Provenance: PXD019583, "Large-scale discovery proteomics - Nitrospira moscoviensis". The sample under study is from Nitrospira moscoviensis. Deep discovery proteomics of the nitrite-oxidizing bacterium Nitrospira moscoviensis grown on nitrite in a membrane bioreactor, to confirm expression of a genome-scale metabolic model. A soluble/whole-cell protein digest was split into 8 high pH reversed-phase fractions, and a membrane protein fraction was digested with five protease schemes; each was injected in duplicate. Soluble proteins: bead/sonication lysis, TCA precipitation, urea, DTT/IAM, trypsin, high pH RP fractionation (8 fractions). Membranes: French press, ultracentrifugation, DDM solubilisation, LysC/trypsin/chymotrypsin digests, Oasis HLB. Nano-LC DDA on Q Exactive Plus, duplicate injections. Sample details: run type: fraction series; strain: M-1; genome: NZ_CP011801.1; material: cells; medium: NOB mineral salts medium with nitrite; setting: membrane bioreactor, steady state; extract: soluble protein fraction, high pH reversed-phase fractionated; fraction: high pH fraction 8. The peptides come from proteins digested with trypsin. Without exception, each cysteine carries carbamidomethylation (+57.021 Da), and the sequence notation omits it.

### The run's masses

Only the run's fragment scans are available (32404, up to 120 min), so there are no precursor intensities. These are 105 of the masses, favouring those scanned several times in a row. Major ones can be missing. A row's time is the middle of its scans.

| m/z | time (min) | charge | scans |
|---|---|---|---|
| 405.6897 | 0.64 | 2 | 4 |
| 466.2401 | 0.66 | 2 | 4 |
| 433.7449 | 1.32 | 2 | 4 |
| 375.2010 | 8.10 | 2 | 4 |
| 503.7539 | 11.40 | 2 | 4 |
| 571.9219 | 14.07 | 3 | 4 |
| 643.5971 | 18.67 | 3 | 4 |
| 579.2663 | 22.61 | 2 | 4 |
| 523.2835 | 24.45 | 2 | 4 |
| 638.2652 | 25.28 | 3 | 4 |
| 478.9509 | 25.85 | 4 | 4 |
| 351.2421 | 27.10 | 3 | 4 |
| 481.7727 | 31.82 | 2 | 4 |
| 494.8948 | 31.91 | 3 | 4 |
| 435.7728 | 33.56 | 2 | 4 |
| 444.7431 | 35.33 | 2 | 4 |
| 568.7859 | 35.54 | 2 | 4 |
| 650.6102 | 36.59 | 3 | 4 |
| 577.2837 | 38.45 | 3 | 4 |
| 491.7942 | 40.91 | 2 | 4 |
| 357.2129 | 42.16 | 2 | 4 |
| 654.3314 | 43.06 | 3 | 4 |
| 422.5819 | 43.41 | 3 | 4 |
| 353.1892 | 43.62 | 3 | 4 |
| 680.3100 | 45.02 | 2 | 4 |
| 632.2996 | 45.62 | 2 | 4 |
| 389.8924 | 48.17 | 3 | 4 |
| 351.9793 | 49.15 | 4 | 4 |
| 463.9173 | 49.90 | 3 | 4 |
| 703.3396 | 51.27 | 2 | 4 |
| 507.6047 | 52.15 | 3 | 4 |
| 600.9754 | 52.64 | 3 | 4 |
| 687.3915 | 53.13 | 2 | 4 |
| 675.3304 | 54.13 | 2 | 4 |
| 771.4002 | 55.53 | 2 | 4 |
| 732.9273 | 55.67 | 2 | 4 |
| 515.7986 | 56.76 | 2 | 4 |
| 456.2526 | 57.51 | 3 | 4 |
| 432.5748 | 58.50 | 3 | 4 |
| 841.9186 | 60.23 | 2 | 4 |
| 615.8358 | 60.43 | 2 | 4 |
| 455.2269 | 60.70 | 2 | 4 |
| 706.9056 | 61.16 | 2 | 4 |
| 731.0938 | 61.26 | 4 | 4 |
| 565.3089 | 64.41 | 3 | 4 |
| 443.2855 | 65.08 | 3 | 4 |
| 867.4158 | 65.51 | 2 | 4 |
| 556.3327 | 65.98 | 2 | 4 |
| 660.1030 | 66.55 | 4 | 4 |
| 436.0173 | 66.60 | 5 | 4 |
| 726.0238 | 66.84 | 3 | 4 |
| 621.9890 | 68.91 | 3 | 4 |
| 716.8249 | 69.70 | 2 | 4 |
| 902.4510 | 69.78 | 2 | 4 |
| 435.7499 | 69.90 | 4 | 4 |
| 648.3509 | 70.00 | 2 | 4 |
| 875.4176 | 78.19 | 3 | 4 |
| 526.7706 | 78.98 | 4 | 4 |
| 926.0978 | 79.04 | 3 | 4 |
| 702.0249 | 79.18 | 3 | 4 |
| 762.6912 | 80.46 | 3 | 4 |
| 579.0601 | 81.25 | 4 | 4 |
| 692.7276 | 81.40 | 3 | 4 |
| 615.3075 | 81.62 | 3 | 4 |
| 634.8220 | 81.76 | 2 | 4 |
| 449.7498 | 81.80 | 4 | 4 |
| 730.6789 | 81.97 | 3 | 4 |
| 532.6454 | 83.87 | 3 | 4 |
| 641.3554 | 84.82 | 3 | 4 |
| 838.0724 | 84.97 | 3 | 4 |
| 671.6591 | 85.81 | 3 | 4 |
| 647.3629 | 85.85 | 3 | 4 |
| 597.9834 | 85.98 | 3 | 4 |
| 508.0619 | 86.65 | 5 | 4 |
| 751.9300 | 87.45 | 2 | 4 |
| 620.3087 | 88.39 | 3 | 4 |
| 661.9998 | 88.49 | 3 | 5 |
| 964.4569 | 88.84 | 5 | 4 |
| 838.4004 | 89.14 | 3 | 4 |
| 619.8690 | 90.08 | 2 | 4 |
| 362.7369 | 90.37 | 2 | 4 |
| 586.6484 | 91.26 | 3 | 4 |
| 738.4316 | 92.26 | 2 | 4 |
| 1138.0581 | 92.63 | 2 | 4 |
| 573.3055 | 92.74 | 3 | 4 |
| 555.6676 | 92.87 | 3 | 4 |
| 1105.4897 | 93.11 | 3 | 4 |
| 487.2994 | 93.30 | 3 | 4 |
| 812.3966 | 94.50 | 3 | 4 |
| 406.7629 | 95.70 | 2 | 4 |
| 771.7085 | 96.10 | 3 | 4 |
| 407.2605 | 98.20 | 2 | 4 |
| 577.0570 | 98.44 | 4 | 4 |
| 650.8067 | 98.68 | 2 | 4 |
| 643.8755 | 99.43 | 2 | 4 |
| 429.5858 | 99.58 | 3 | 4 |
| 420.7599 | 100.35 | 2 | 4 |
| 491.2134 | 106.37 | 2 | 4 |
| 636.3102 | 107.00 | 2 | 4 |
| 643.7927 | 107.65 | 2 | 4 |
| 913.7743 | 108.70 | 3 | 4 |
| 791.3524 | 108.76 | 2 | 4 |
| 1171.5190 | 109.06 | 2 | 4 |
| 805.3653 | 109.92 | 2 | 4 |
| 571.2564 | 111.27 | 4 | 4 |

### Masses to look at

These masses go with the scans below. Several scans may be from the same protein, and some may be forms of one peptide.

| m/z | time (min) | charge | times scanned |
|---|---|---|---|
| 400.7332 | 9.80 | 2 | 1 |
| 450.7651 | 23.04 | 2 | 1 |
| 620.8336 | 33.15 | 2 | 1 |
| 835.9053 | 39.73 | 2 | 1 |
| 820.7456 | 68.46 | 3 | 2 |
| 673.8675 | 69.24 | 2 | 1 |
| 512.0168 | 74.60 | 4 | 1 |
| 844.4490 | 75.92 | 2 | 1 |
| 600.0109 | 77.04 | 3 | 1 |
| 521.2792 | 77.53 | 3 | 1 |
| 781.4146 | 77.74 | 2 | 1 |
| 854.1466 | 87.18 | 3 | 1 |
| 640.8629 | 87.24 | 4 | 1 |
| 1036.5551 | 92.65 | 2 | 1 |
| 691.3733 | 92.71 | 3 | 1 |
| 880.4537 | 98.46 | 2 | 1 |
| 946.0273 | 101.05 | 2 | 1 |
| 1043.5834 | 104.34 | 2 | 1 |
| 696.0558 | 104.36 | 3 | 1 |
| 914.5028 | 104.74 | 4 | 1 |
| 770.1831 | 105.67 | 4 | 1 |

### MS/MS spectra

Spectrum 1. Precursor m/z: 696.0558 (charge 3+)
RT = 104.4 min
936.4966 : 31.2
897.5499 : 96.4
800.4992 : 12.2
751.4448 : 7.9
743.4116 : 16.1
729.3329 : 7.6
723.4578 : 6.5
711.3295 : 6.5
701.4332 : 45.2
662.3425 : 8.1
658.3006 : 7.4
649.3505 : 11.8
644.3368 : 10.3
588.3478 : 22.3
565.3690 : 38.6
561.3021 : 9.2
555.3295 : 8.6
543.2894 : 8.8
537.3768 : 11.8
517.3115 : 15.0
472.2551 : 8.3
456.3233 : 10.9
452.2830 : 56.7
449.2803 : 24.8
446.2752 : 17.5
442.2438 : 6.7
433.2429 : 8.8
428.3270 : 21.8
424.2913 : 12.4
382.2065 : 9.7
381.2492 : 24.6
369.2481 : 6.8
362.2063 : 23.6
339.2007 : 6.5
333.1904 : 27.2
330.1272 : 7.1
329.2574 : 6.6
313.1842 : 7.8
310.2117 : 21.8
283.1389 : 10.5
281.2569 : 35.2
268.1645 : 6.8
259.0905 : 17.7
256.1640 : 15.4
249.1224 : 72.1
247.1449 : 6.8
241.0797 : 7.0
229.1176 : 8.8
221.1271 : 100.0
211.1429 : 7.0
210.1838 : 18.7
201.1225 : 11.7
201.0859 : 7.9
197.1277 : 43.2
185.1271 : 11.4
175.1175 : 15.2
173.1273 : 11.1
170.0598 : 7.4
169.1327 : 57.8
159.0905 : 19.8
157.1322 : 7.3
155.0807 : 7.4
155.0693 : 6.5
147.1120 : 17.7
ID: TFIAGATVEEAVPVLAALWK [high, 99%]
Peak assignments: y1 at 147.11, y2 at 333.19, y3 at 446.28, y4 at 517.31, y5 at 588.35, y6 at 701.43, y7 at 800.50, y8 at 897.55, y8^2 at 449.28, b2 at 249.12, b3 at 362.21, b4 at 433.24, b6 at 561.30, b7 at 662.34, b5-H2O at 472.26, b6-H2O at 543.29, b7-H2O at 644.34, b8-H2O at 743.41, a2 at 221.13, IA-CO internal at 157.13, VP-CO internal at 169.13, TV-CO internal at 173.13, IA internal at 185.13, VP internal at 197.13, EA internal at 201.09, TV internal at 201.12, VE internal at 229.12, EE-H2O internal at 241.08, LAA internal at 256.16, EE internal at 259.09, AVP internal at 268.16, PVL internal at 310.21, IAGA internal at 313.18, EEA internal at 330.13, LAAL internal at 369.25, PVLA internal at 381.25, AALW internal at 442.24, PVLAA internal at 452.28, PVLAAL internal at 565.37, imm(W) at 159.09

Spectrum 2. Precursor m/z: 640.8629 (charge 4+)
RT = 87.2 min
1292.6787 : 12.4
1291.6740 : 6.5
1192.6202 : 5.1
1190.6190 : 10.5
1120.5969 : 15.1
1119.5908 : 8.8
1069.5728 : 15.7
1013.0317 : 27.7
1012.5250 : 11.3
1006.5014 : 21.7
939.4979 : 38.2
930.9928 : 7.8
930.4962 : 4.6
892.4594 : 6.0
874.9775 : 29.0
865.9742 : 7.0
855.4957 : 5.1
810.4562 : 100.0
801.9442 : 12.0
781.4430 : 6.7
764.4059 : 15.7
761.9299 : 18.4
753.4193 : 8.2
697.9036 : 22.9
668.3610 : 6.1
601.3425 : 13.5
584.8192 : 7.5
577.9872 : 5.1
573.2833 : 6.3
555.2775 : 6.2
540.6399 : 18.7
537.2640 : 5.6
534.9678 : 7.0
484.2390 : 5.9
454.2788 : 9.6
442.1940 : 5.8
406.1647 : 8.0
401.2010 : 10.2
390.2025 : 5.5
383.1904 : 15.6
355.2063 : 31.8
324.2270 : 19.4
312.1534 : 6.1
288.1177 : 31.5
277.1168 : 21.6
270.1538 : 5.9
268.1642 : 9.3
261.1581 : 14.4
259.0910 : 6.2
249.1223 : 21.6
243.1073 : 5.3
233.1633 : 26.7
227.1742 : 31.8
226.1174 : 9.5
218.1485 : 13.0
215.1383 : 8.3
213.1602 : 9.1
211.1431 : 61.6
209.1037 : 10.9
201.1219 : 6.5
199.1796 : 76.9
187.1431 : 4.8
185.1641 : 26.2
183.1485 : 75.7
ID: LVPLLFEEPQLIRPAFGTHNLR [high, 99%]
Peak assignments: y4^2 at 270.15, y9 at 1012.53, y10^2 at 584.82, y12^2 at 697.90, y13^2 at 761.93, y14^2 at 810.46, y14^3 at 540.64, y15^2 at 874.98, y16^2 at 939.50, y17^2 at 1013.03, y18^2 at 1069.57, b2 at 213.16, y13-NH3^2 at 753.42, y14-NH3^2 at 801.94, y15-H2O^2 at 865.97, y16-H2O^2 at 930.50, y16-NH3^2 at 930.99, a2 at 185.16, PLL internal at 324.23, LFE internal at 390.20
Likely co-fragmented peptide: ILTADLTAINQYFVHAK [z=3] - y2 at 218.15, b2 at 227.17, y3 at 355.21, y5 at 601.34, y6 at 764.41, y7 at 892.46, y8 at 1006.50, y9 at 1119.59, y10 at 1190.62, y11 at 1291.67

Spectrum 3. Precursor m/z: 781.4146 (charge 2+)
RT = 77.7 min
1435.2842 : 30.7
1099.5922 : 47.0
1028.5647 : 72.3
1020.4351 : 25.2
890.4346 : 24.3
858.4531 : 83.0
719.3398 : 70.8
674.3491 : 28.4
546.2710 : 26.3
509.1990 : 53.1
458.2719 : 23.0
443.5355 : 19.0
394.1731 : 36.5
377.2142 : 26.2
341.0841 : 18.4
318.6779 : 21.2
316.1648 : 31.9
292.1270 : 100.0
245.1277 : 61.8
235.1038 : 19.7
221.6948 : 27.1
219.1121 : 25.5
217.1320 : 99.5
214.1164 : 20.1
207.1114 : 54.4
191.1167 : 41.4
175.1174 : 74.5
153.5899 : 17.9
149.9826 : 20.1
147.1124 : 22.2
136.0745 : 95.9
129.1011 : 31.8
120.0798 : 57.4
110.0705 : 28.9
ID: AFPFAGLALQAYHR [high, 99%]
Peak assignments: y1 at 175.12, y4 at 546.27, y5 at 674.35, y7 at 858.45, y9 at 1028.56, y10 at 1099.59, b2 at 219.11, b3 at 316.16, a2 at 191.12, FP-CO internal at 217.13, FP internal at 245.13, imm(H) at 110.07, imm(F) at 120.08, imm(Y) at 136.07

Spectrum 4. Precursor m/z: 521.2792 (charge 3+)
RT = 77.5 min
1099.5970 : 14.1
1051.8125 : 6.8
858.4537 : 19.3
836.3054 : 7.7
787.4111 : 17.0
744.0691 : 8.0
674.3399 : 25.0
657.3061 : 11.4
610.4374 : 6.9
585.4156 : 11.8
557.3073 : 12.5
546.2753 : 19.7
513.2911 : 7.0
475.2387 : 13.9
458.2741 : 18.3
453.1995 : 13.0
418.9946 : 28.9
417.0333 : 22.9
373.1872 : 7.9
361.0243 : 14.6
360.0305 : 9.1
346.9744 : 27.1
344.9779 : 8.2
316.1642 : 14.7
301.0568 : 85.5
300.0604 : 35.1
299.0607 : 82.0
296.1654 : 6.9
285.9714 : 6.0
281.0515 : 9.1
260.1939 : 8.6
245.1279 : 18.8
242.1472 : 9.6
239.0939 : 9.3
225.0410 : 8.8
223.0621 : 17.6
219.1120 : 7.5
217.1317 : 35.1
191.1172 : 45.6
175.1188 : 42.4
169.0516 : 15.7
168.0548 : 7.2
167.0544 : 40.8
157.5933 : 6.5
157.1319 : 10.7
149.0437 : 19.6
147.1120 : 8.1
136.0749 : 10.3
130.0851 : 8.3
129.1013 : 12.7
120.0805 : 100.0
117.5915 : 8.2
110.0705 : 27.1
The same neutral mass as scan 3, in a different charge state and at about the same time. Recurring here: that scan's b2, b3, y1, y4, y5, y7 and y10.
ID: AFPFAGLALQAYHR [high, 99%]
Peak assignments: y1 at 175.12, y3 at 475.24, y4 at 546.28, y5 at 674.34, y6 at 787.41, y7 at 858.45, y10 at 1099.60, b2 at 219.11, b3 at 316.16, y5-NH3 at 657.31, a2 at 191.12, AGL internal at 242.15, PFAG internal at 373.19, PFAGLA internal at 557.31, imm(H) at 110.07, imm(F) at 120.08, imm(Y) at 136.07

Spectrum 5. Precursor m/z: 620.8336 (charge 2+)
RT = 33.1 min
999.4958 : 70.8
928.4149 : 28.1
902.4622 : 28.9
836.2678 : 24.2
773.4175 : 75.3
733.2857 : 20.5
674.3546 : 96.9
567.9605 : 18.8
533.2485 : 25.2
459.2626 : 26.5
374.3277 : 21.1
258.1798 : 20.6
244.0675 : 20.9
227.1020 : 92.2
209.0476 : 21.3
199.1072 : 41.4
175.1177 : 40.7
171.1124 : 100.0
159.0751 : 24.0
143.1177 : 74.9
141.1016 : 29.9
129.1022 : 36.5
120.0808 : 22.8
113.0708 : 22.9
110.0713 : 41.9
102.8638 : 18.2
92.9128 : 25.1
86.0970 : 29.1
ID: GIAPEVSQGAGVR [high, 99%]
Peak assignments: y1 at 175.12, y5 at 459.26, y7 at 674.35, y8 at 773.42, y9 at 902.46, b2 at 171.11, a2 at 143.12, PE-CO internal at 199.11, PE internal at 227.10, imm(L/I) at 86.10

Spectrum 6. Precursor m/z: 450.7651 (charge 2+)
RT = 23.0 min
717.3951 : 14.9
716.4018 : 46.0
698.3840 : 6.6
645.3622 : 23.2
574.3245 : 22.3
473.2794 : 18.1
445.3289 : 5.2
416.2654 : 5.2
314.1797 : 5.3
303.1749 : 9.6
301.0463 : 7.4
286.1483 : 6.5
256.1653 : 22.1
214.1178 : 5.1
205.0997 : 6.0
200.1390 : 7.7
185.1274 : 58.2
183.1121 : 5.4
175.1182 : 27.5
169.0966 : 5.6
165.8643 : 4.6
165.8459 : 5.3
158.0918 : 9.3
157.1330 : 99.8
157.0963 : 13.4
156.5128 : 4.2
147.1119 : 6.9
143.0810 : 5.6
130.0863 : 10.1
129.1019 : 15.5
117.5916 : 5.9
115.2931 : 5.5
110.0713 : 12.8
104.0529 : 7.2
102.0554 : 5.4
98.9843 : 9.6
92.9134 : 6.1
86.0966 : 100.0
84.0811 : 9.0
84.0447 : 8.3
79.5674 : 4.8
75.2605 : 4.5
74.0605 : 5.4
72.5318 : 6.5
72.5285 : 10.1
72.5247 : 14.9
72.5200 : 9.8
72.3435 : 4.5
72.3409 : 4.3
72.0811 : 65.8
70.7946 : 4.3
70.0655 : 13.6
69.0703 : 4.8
ID: ALAATGIGAR [high, 99%]
Peak assignments: y1 at 175.12, y3 at 303.17, y4 at 416.27, y5 at 473.28, y6 at 574.32, y7 at 645.36, y8 at 716.40, b2 at 185.13, b3 at 256.17, y1-NH3 at 158.09, y3-NH3 at 286.15, y7-H2O^2 at 314.18, y8-H2O at 698.38, a2 at 157.13, AA internal at 143.08, imm(T) at 74.06, imm(L/I) at 86.10

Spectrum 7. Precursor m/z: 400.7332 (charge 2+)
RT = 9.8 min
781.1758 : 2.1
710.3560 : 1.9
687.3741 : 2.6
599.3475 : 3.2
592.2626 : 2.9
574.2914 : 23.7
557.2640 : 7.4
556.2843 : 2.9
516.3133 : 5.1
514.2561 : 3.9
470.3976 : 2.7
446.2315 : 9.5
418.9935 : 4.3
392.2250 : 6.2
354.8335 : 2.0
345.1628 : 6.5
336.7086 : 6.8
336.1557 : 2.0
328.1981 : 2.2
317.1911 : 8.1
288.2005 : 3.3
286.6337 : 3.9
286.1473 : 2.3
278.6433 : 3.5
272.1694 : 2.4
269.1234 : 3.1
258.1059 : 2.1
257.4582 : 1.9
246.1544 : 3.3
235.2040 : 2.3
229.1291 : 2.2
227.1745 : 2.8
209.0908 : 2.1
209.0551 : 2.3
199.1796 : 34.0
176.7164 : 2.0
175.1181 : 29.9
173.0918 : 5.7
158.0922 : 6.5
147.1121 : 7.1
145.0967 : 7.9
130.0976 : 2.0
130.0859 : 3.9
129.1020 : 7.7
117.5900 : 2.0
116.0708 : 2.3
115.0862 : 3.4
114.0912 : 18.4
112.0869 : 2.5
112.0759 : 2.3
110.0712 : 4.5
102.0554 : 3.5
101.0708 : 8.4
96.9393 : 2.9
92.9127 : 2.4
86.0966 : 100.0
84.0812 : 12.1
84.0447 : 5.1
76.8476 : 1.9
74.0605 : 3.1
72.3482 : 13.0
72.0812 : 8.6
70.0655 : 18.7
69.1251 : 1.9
ID: IIQEAAR [high, 99%]
Peak assignments: y1 at 175.12, y2 at 246.15, y3 at 317.19, y4 at 446.23, y5 at 574.29, y6 at 687.37, b2 at 227.17, y1-NH3 at 158.09, y2-NH3 at 229.13, y5-H2O at 556.28, y5-NH3 at 557.26, y5-H2O^2 at 278.64, a2 at 199.18, QE internal at 258.11, imm(E-H2O) at 84.04, imm(L/I) at 86.10, imm(Q) at 101.07, imm(E) at 102.06, imm(R-NH3) at 112.09

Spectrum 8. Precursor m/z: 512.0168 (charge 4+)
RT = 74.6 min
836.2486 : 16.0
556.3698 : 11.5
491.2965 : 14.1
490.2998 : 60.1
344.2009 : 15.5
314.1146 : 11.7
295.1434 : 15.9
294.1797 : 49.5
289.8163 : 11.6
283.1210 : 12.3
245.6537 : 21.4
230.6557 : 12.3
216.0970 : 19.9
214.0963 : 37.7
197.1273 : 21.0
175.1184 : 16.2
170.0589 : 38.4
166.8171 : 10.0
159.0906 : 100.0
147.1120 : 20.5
ID: WWSQSAIHLAMKDPVFK isolated at M+1 [fairly high, 85%]
Peak assignments: y1 at 147.11, y2 at 294.18, y3^2 at 197.13, y4 at 490.30, y4^2 at 245.65, SQ internal at 216.10, imm(W) at 159.09

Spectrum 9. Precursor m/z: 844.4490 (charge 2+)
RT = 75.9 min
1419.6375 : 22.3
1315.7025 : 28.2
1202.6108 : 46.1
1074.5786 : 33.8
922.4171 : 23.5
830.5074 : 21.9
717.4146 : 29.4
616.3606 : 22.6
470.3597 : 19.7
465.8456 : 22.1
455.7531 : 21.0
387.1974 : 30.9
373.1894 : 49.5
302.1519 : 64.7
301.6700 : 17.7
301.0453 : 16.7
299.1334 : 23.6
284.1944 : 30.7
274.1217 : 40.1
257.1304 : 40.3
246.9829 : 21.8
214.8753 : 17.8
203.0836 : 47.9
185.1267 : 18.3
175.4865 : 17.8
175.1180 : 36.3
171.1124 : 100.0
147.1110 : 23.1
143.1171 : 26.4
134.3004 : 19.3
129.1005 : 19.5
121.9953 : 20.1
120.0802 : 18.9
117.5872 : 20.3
ID: VAMALQDELTEQIVK [high, 99%]
Peak assignments: y1 at 147.11, y5 at 616.36, y6 at 717.41, y7 at 830.51, y9 at 1074.58, y10 at 1202.61, y11 at 1315.70, b2 at 171.11, b3 at 302.15, b4 at 373.19, y1-H2O at 129.10, a2 at 143.12, AL internal at 185.13, AM internal at 203.08, AMA internal at 274.12

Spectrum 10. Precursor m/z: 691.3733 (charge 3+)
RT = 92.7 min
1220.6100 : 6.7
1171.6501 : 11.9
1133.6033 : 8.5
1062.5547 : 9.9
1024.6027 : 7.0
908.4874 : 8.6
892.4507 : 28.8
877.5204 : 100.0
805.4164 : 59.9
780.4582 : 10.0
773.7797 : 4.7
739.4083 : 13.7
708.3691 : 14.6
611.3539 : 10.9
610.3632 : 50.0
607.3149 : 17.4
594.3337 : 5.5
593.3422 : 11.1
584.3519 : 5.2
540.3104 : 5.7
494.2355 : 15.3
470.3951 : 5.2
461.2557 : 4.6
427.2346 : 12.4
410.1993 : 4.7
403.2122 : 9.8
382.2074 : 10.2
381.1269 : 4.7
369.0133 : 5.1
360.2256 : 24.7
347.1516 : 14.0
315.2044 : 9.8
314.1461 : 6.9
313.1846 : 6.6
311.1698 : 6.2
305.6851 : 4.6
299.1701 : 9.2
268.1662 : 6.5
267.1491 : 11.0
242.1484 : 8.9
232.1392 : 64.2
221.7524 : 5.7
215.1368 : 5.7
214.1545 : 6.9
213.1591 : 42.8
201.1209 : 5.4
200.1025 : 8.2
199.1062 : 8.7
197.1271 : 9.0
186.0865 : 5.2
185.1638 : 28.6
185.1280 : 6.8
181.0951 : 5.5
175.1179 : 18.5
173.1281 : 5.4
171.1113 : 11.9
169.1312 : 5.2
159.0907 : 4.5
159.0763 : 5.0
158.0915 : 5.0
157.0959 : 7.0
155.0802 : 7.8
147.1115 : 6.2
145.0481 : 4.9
ID: IGQQLAQLSAGLSPTLFDGR [high, 99%]
Peak assignments: y1 at 175.12, y2 at 232.14, y4 at 494.24, y5 at 607.31, y6 at 708.37, y7 at 805.42, y7^2 at 403.21, y8 at 892.45, y10 at 1062.55, y11 at 1133.60, y12 at 1220.61, b2 at 171.11, b3 at 299.17, b4 at 427.23, b5 at 540.31, b6 at 611.35, b7 at 739.41, y1-NH3 at 158.09, b4-NH3 at 410.20, b6-H2O at 593.34, b6-NH3 at 594.33, SA internal at 159.08, LS-CO internal at 173.13, PT-H2O internal at 181.10, LA internal at 185.13, GQ internal at 186.09, TL-H2O internal at 197.13, PT internal at 199.11, AQ internal at 200.10, LS internal at 201.12, QL-CO internal at 214.15, TL internal at 215.14, QL internal at 242.15, QLA internal at 313.18, GQQ internal at 314.15

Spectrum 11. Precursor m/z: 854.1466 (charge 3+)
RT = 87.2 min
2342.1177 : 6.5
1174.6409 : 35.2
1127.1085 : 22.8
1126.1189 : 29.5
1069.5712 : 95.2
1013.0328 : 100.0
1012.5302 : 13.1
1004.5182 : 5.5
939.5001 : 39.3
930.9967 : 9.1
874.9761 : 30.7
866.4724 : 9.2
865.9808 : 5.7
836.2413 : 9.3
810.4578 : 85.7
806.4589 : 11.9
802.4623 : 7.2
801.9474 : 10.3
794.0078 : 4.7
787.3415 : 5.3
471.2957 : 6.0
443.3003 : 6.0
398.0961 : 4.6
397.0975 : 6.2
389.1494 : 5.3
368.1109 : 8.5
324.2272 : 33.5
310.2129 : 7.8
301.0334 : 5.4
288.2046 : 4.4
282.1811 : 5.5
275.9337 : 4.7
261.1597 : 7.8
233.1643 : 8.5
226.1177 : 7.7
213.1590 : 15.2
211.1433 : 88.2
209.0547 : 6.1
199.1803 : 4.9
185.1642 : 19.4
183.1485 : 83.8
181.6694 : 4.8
Same neutral mass as scan 2, in a different charge state and at about the same time. Shared peaks include that scan's b2, y9, y14^2, y15^2, y16^2, y17^2 and y18^2.
ID: LVPLLFEEPQLIRPAFGTHNLR [fairly high, 90%]
Peak assignments: y2 at 288.20, y9 at 1012.53, y14^2 at 810.46, y15^2 at 874.98, y16^2 at 939.50, y17^2 at 1013.03, y18^2 at 1069.57, y19^2 at 1126.12, y20^2 at 1174.64, b2 at 213.16, b3 at 310.21, y14-NH3^2 at 801.95, y15-H2O^2 at 865.98, y15-NH3^2 at 866.47, y17-NH3^2 at 1004.52, a2 at 185.16, PL-CO internal at 183.15, PL internal at 211.14, PQ internal at 226.12, LF-CO internal at 233.16, LF internal at 261.16, PLL internal at 324.23, PLLF internal at 471.30

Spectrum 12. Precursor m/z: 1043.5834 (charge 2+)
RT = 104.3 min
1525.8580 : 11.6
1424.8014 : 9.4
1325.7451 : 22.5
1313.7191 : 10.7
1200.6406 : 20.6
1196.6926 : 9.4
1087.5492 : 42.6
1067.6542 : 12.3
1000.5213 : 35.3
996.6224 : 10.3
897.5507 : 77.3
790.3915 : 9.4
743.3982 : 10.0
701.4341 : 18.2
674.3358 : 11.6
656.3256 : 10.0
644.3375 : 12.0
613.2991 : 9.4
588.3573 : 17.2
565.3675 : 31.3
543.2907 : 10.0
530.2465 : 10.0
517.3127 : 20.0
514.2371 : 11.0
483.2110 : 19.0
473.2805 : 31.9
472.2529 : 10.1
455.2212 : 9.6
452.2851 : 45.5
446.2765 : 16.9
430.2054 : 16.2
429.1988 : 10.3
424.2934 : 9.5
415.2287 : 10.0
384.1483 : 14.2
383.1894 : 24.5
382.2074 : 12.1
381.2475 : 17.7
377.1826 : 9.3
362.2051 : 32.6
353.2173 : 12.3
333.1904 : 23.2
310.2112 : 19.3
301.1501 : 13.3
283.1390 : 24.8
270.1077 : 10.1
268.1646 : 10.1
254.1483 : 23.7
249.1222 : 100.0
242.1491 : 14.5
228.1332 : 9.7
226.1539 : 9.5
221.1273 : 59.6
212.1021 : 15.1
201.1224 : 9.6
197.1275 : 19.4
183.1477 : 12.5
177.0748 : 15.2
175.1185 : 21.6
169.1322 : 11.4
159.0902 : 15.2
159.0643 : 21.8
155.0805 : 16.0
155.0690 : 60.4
The same neutral mass as scan 1, at another charge and at about the same time. Shared peaks include scan 1's b2, b3, y2, y3, y4, y5, y6 and y8.
ID: TFIAGATVEEAVPVLAALWK [high, 99%]
Peak assignments: y2 at 333.19, y3 at 446.28, y4 at 517.31, y5 at 588.36, y6 at 701.43, y8 at 897.55, y9 at 996.62, y10 at 1067.65, y11 at 1196.69, y12 at 1325.75, y13 at 1424.80, y14 at 1525.86, b2 at 249.12, b3 at 362.21, b4-H2O at 415.23, b5-H2O at 472.25, b6-H2O at 543.29, b7-H2O at 644.34, b8-H2O at 743.40, a2 at 221.13, IAG internal at 242.15, AVP internal at 268.16, AGAT internal at 301.15, PVL internal at 310.21, PVLA internal at 381.25, VEEA internal at 429.20, PVLAA internal at 452.29, PVLAAL internal at 565.37, imm(W) at 159.09

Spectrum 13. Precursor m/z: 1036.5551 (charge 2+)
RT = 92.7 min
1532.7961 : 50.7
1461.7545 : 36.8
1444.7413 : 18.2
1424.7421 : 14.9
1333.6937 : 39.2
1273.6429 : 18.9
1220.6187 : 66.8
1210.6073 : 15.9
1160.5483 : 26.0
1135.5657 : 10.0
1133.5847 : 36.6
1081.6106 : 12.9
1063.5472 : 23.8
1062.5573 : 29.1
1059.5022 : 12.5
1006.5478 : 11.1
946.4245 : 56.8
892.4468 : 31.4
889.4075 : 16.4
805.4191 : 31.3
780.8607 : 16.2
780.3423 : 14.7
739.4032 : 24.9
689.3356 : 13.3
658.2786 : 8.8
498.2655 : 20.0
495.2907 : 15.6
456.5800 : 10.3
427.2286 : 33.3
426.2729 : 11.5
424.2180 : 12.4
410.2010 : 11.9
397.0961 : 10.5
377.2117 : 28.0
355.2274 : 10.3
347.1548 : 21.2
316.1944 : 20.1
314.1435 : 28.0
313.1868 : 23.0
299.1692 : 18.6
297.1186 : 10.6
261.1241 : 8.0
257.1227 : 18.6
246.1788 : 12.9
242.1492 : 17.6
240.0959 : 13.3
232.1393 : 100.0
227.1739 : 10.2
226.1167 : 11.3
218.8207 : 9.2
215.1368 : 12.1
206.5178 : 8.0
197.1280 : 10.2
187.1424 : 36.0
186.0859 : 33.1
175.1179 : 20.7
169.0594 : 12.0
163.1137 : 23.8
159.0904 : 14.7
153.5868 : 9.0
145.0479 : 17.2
Same neutral mass as scan 10, in a different charge state and at about the same time. Recurring here: that scan's b7, y1, y2, y7, y8, y10, y11 and y12.
ID: IGQQLAQLSAGLSPTLFDGR [high, 99%]
Peak assignments: y1 at 175.12, y2 at 232.14, y7 at 805.42, y8 at 892.45, y10 at 1062.56, y11 at 1133.58, y12 at 1220.62, y13 at 1333.69, y14 at 1461.75, y15 at 1532.80, b3 at 299.17, b4 at 427.23, b7 at 739.40, y14-NH3 at 1444.74, b4-NH3 at 410.20, GQ internal at 186.09, TL-CO internal at 187.14, TL-H2O internal at 197.13, TL internal at 215.14, QL internal at 242.15, QQ internal at 257.12, QLA internal at 313.19, GQQ internal at 314.14
Likely co-fragmented peptide: YNSRPAPGTGDTDNLYLITLGYSFDTTR [z=3] - y3 at 377.21, b6 at 689.34, y8 at 946.42, y9 at 1059.50, y10 at 1160.55

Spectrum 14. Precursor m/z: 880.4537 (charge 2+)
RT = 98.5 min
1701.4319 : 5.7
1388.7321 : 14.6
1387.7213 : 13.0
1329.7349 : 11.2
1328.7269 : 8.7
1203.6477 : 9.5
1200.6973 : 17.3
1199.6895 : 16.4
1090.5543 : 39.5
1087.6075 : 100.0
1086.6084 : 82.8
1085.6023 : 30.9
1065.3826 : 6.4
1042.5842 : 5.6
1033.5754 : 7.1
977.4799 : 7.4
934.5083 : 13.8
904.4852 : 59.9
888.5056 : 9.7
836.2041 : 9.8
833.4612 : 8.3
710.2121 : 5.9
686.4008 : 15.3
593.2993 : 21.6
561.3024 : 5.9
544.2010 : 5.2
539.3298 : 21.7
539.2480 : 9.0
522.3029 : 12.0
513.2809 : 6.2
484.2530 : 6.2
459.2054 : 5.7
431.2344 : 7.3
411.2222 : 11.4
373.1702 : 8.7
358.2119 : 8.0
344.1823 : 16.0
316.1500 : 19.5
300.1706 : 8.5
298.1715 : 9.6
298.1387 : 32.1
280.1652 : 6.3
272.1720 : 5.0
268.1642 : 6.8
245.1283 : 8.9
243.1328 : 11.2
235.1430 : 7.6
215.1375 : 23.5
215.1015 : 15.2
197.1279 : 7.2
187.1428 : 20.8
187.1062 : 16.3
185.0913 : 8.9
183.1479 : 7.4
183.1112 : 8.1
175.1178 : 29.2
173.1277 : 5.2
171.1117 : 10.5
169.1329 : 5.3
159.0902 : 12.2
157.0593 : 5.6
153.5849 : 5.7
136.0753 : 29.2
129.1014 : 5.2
ID: IGSDPSIWPFVTLGDR [fairly high, 90%]
Peak assignments: y1 at 175.12, y5 at 561.30, y8 at 904.49, y9 at 1090.55, y10 at 1203.65, y12 at 1387.72, b2 at 171.11, b4 at 373.17, b6-H2O at 539.25, PSIW internal at 484.25, imm(W) at 159.09, y12 iso1 at 1388.73

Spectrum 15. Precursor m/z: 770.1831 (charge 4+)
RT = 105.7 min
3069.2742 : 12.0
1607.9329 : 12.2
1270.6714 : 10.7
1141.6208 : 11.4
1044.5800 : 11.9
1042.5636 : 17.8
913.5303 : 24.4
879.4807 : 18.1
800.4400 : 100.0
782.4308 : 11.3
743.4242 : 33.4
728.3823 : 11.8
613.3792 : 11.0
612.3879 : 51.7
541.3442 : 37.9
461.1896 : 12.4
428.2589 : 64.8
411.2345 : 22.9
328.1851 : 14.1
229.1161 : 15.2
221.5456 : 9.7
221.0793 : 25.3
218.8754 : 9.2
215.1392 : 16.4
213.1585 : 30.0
ID: VLDAETVVVGMRPAVAITLVELGMALPGVR isolated at M+1 [fairly high, 90%]
Peak assignments: y4 at 428.26, y5 at 541.34, y6 at 612.39, y7 at 743.42, y8 at 800.44, y9 at 913.53, y10 at 1042.56, y11 at 1141.62, b2 at 213.16, b3 at 328.19, b7 at 728.38, b12 at 1270.67, y4-NH3 at 411.23, IT internal at 215.14, LD internal at 229.12

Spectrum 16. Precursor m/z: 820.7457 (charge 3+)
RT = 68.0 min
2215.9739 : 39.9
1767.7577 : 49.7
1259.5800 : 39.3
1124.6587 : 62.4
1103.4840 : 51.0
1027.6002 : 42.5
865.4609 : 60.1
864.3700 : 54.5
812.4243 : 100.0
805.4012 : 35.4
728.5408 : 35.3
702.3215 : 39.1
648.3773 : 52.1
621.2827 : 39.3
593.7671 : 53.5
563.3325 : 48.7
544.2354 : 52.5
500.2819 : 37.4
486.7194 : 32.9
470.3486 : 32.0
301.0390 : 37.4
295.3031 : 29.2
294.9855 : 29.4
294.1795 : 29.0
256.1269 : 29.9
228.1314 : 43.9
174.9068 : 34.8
ID: no reliable match

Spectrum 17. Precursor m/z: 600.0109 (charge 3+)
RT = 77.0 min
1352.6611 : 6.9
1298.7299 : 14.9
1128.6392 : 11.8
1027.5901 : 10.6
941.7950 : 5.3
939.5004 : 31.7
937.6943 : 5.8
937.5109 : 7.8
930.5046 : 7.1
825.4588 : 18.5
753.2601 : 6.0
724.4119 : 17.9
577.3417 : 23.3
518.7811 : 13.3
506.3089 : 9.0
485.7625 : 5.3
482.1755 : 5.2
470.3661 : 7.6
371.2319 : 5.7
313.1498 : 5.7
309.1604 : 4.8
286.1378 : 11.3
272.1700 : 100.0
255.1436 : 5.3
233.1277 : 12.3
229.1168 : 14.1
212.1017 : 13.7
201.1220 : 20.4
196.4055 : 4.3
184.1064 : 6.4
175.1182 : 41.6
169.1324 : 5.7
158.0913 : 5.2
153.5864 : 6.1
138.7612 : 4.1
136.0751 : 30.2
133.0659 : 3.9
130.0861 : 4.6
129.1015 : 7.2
ID: VEGLTPGLYVLIRDPR [fairly high, 90%]
Peak assignments: y1 at 175.12, y2 at 272.17, b2 at 229.12, b3 at 286.14, y1-NH3 at 158.09, y2-NH3 at 255.14, a2 at 201.12, imm(Y) at 136.08
Likely co-fragmented peptide: YPNTFAALFR [z=2] - y4 at 506.31, y5 at 577.34, y6 at 724.41, y7 at 825.46, y8 at 939.50

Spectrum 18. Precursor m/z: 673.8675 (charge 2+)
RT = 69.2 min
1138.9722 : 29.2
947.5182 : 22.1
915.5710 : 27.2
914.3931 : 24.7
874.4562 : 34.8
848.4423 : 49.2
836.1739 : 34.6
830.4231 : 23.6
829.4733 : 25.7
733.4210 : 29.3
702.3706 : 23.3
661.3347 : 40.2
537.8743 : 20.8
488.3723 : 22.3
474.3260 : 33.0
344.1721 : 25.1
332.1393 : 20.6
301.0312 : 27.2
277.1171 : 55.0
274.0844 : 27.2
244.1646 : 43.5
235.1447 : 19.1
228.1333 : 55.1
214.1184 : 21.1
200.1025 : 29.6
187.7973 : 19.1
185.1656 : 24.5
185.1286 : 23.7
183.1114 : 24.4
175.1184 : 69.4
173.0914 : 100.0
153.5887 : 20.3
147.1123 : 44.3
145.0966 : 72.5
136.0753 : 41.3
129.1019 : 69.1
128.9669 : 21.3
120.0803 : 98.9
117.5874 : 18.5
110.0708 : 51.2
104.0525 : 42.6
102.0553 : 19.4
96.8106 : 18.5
ID: TALNVDAGMTLLK [high, 99%]
Peak assignments: y1 at 147.11, y4 at 474.33, y7 at 733.42, y8 at 848.44, y9 at 947.52, b2 at 173.09, y1-H2O at 129.10, a2 at 145.10, imm(M) at 104.05

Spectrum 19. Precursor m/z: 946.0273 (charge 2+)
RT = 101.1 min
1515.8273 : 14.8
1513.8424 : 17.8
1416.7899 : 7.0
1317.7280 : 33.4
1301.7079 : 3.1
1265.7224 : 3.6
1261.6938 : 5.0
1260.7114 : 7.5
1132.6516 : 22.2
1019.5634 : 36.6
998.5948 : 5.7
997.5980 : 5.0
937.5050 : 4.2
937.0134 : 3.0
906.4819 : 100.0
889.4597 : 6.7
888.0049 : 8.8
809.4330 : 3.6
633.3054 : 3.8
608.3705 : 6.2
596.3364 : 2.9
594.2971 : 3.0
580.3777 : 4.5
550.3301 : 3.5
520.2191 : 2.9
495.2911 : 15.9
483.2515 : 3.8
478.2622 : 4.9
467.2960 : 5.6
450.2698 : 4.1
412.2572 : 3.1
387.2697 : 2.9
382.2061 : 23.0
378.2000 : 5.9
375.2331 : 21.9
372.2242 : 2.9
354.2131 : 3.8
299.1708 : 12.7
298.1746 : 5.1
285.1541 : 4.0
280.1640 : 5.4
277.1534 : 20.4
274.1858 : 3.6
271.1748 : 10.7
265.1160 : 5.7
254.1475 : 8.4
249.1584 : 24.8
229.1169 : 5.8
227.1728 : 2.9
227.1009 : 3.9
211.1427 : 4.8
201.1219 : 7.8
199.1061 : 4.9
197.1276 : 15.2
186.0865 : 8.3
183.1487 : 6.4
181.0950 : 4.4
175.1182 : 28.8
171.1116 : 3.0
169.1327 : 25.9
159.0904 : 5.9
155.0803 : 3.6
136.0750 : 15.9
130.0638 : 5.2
ID: LYTPVGQLLPGMAYLVR [high, 99%]
Peak assignments: y1 at 175.12, y2 at 274.19, y3 at 387.27, y4 at 550.33, y7 at 809.43, y8 at 906.48, y9 at 1019.56, y10 at 1132.65, y11 at 1260.71, y12 at 1317.73, y13 at 1416.79, y14 at 1513.84, b2 at 277.15, b3 at 378.20, y8-NH3 at 889.46, a2 at 249.16, parent-H2O^2 at 937.01, parent-NH3^2 at 937.51, PG internal at 155.08, PV-CO internal at 169.13, TP-CO internal at 171.11, TP-H2O internal at 181.10, LP-CO internal at 183.15, GQ internal at 186.09, PV internal at 197.13, TP internal at 199.11, LP internal at 211.14, LL internal at 227.17, PVG internal at 254.15, YT internal at 265.12, TPV-H2O internal at 280.16, VGQ internal at 285.15, TPV internal at 298.17, GQL internal at 299.17, PVGQ internal at 382.21, PVGQL internal at 495.29, PGMAY internal at 520.22, PVGQLL internal at 608.37, PGMAYL internal at 633.31, imm(Y) at 136.08

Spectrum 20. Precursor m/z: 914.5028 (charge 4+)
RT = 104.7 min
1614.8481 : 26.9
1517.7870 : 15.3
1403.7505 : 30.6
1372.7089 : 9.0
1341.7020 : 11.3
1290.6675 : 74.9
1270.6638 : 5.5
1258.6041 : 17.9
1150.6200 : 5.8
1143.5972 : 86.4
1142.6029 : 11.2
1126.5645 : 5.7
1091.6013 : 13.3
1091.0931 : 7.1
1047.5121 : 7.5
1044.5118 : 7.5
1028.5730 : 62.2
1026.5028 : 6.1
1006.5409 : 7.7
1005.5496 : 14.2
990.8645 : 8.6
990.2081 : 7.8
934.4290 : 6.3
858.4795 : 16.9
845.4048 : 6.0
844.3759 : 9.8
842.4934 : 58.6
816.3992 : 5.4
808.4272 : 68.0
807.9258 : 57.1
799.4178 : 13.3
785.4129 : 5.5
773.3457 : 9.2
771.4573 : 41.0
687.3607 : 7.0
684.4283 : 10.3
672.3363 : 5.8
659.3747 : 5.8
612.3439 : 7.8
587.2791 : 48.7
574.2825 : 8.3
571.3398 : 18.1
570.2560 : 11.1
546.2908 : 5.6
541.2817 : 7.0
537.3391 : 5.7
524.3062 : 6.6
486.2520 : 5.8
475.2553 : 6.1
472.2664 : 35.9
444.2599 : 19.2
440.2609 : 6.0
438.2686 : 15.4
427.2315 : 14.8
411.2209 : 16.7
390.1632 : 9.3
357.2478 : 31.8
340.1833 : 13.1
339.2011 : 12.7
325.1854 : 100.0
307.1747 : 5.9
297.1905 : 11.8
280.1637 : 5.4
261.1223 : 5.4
ID: YPELAIPQIVVNHPLLAFAQVAQHFFVATPAPR [fairly high, 90%]
Peak assignments: y4 at 440.26, y6 at 612.34, y8 at 858.48, y9 at 1005.55, y10 at 1142.60, y11 at 1270.66, y12 at 1341.70, y20^2 at 1091.09, y27^3 at 990.21, b2 at 261.12, b3 at 390.16, b5 at 574.28, b6 at 687.36, y21-H2O^2 at 1150.62, a5 at 546.29, a6 at 659.37, y20^2 iso1 at 1091.60

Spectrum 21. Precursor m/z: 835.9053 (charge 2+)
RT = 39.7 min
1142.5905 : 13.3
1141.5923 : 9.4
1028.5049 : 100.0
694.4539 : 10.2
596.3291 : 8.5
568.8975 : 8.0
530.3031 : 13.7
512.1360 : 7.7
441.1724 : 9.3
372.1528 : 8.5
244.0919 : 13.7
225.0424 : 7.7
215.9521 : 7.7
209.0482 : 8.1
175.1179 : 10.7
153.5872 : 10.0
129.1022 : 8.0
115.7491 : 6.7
ID: DQQSALPQSADNQLR [fairly high, 90%]
Peak assignments: y1 at 175.12, y4 at 530.30, y9 at 1028.50, y10 at 1141.59, b2 at 244.09, b3 at 372.15, b4-H2O at 441.17, y10 iso1 at 1142.59

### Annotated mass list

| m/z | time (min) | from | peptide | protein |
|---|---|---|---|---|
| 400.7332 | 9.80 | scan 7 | IIQEAAR | putA |
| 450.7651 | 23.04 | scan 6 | ALAATGIGAR | putA |
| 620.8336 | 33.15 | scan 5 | GIAPEVSQGAGVR | lpxD |
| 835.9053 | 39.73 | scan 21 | DQQSALPQSADNQLR | Lipoprotein (A0A0K2G9E7) |
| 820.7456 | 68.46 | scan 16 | not assigned | - |
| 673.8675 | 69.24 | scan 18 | TALNVDAGMTLLK | rsbS |
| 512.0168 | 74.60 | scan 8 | WWSQSAIHLAMKDPVFK isolated at M+1 | putA |
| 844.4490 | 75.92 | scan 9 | VAMALQDELTEQIVK | rsbS |
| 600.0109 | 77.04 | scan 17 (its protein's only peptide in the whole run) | VEGLTPGLYVLIRDPR | Nitroreductase domain-containing protein (A0A0K2GD22) (rests on one peptide) |
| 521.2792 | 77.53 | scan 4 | AFPFAGLALQAYHR | putA |
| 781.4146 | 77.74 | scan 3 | AFPFAGLALQAYHR | putA |
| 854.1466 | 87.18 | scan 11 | LVPLLFEEPQLIRPAFGTHNLR | putA |
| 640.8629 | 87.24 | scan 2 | LVPLLFEEPQLIRPAFGTHNLR | putA |
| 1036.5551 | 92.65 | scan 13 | IGQQLAQLSAGLSPTLFDGR | putA |
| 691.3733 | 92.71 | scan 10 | IGQQLAQLSAGLSPTLFDGR | putA |
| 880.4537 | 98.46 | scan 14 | IGSDPSIWPFVTLGDR | lpxD |
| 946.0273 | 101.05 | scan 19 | LYTPVGQLLPGMAYLVR | putA |
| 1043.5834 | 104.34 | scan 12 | TFIAGATVEEAVPVLAALWK | putA |
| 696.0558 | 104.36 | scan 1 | TFIAGATVEEAVPVLAALWK | putA |
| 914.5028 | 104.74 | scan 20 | YPELAIPQIVVNHPLLAFAQVAQHFFVATPAPR | lpxD |
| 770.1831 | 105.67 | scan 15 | VLDAETVVVGMRPAVAITLVELGMALPGVR isolated at M+1 | rsbS |

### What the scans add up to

- Scans 1, 2, 3, 4, 6, 7, 8, 10, 11, 12, 13 and 19: 8 peptides of Bifunctional protein PutA (putA, A0A0K2GCA8). These scans cover residues 30-66, 109-118, 134-153, 282-295, 355-376, 420-436 and 742-748 of its 999 residues.
- Scans 5, 14 and 20: 3 peptides of UDP-3-O-acylglucosamine N-acyltransferase (lpxD, A0A0K2GBE5). These scans cover residues 71-132 of its 363 residues.
- Scans 9, 15 and 18: 3 peptides of Antagonist of RsbT (rsbS, A0A0K2GDS4). These scans cover residues 25-39 and 72-114 of its 127 residues.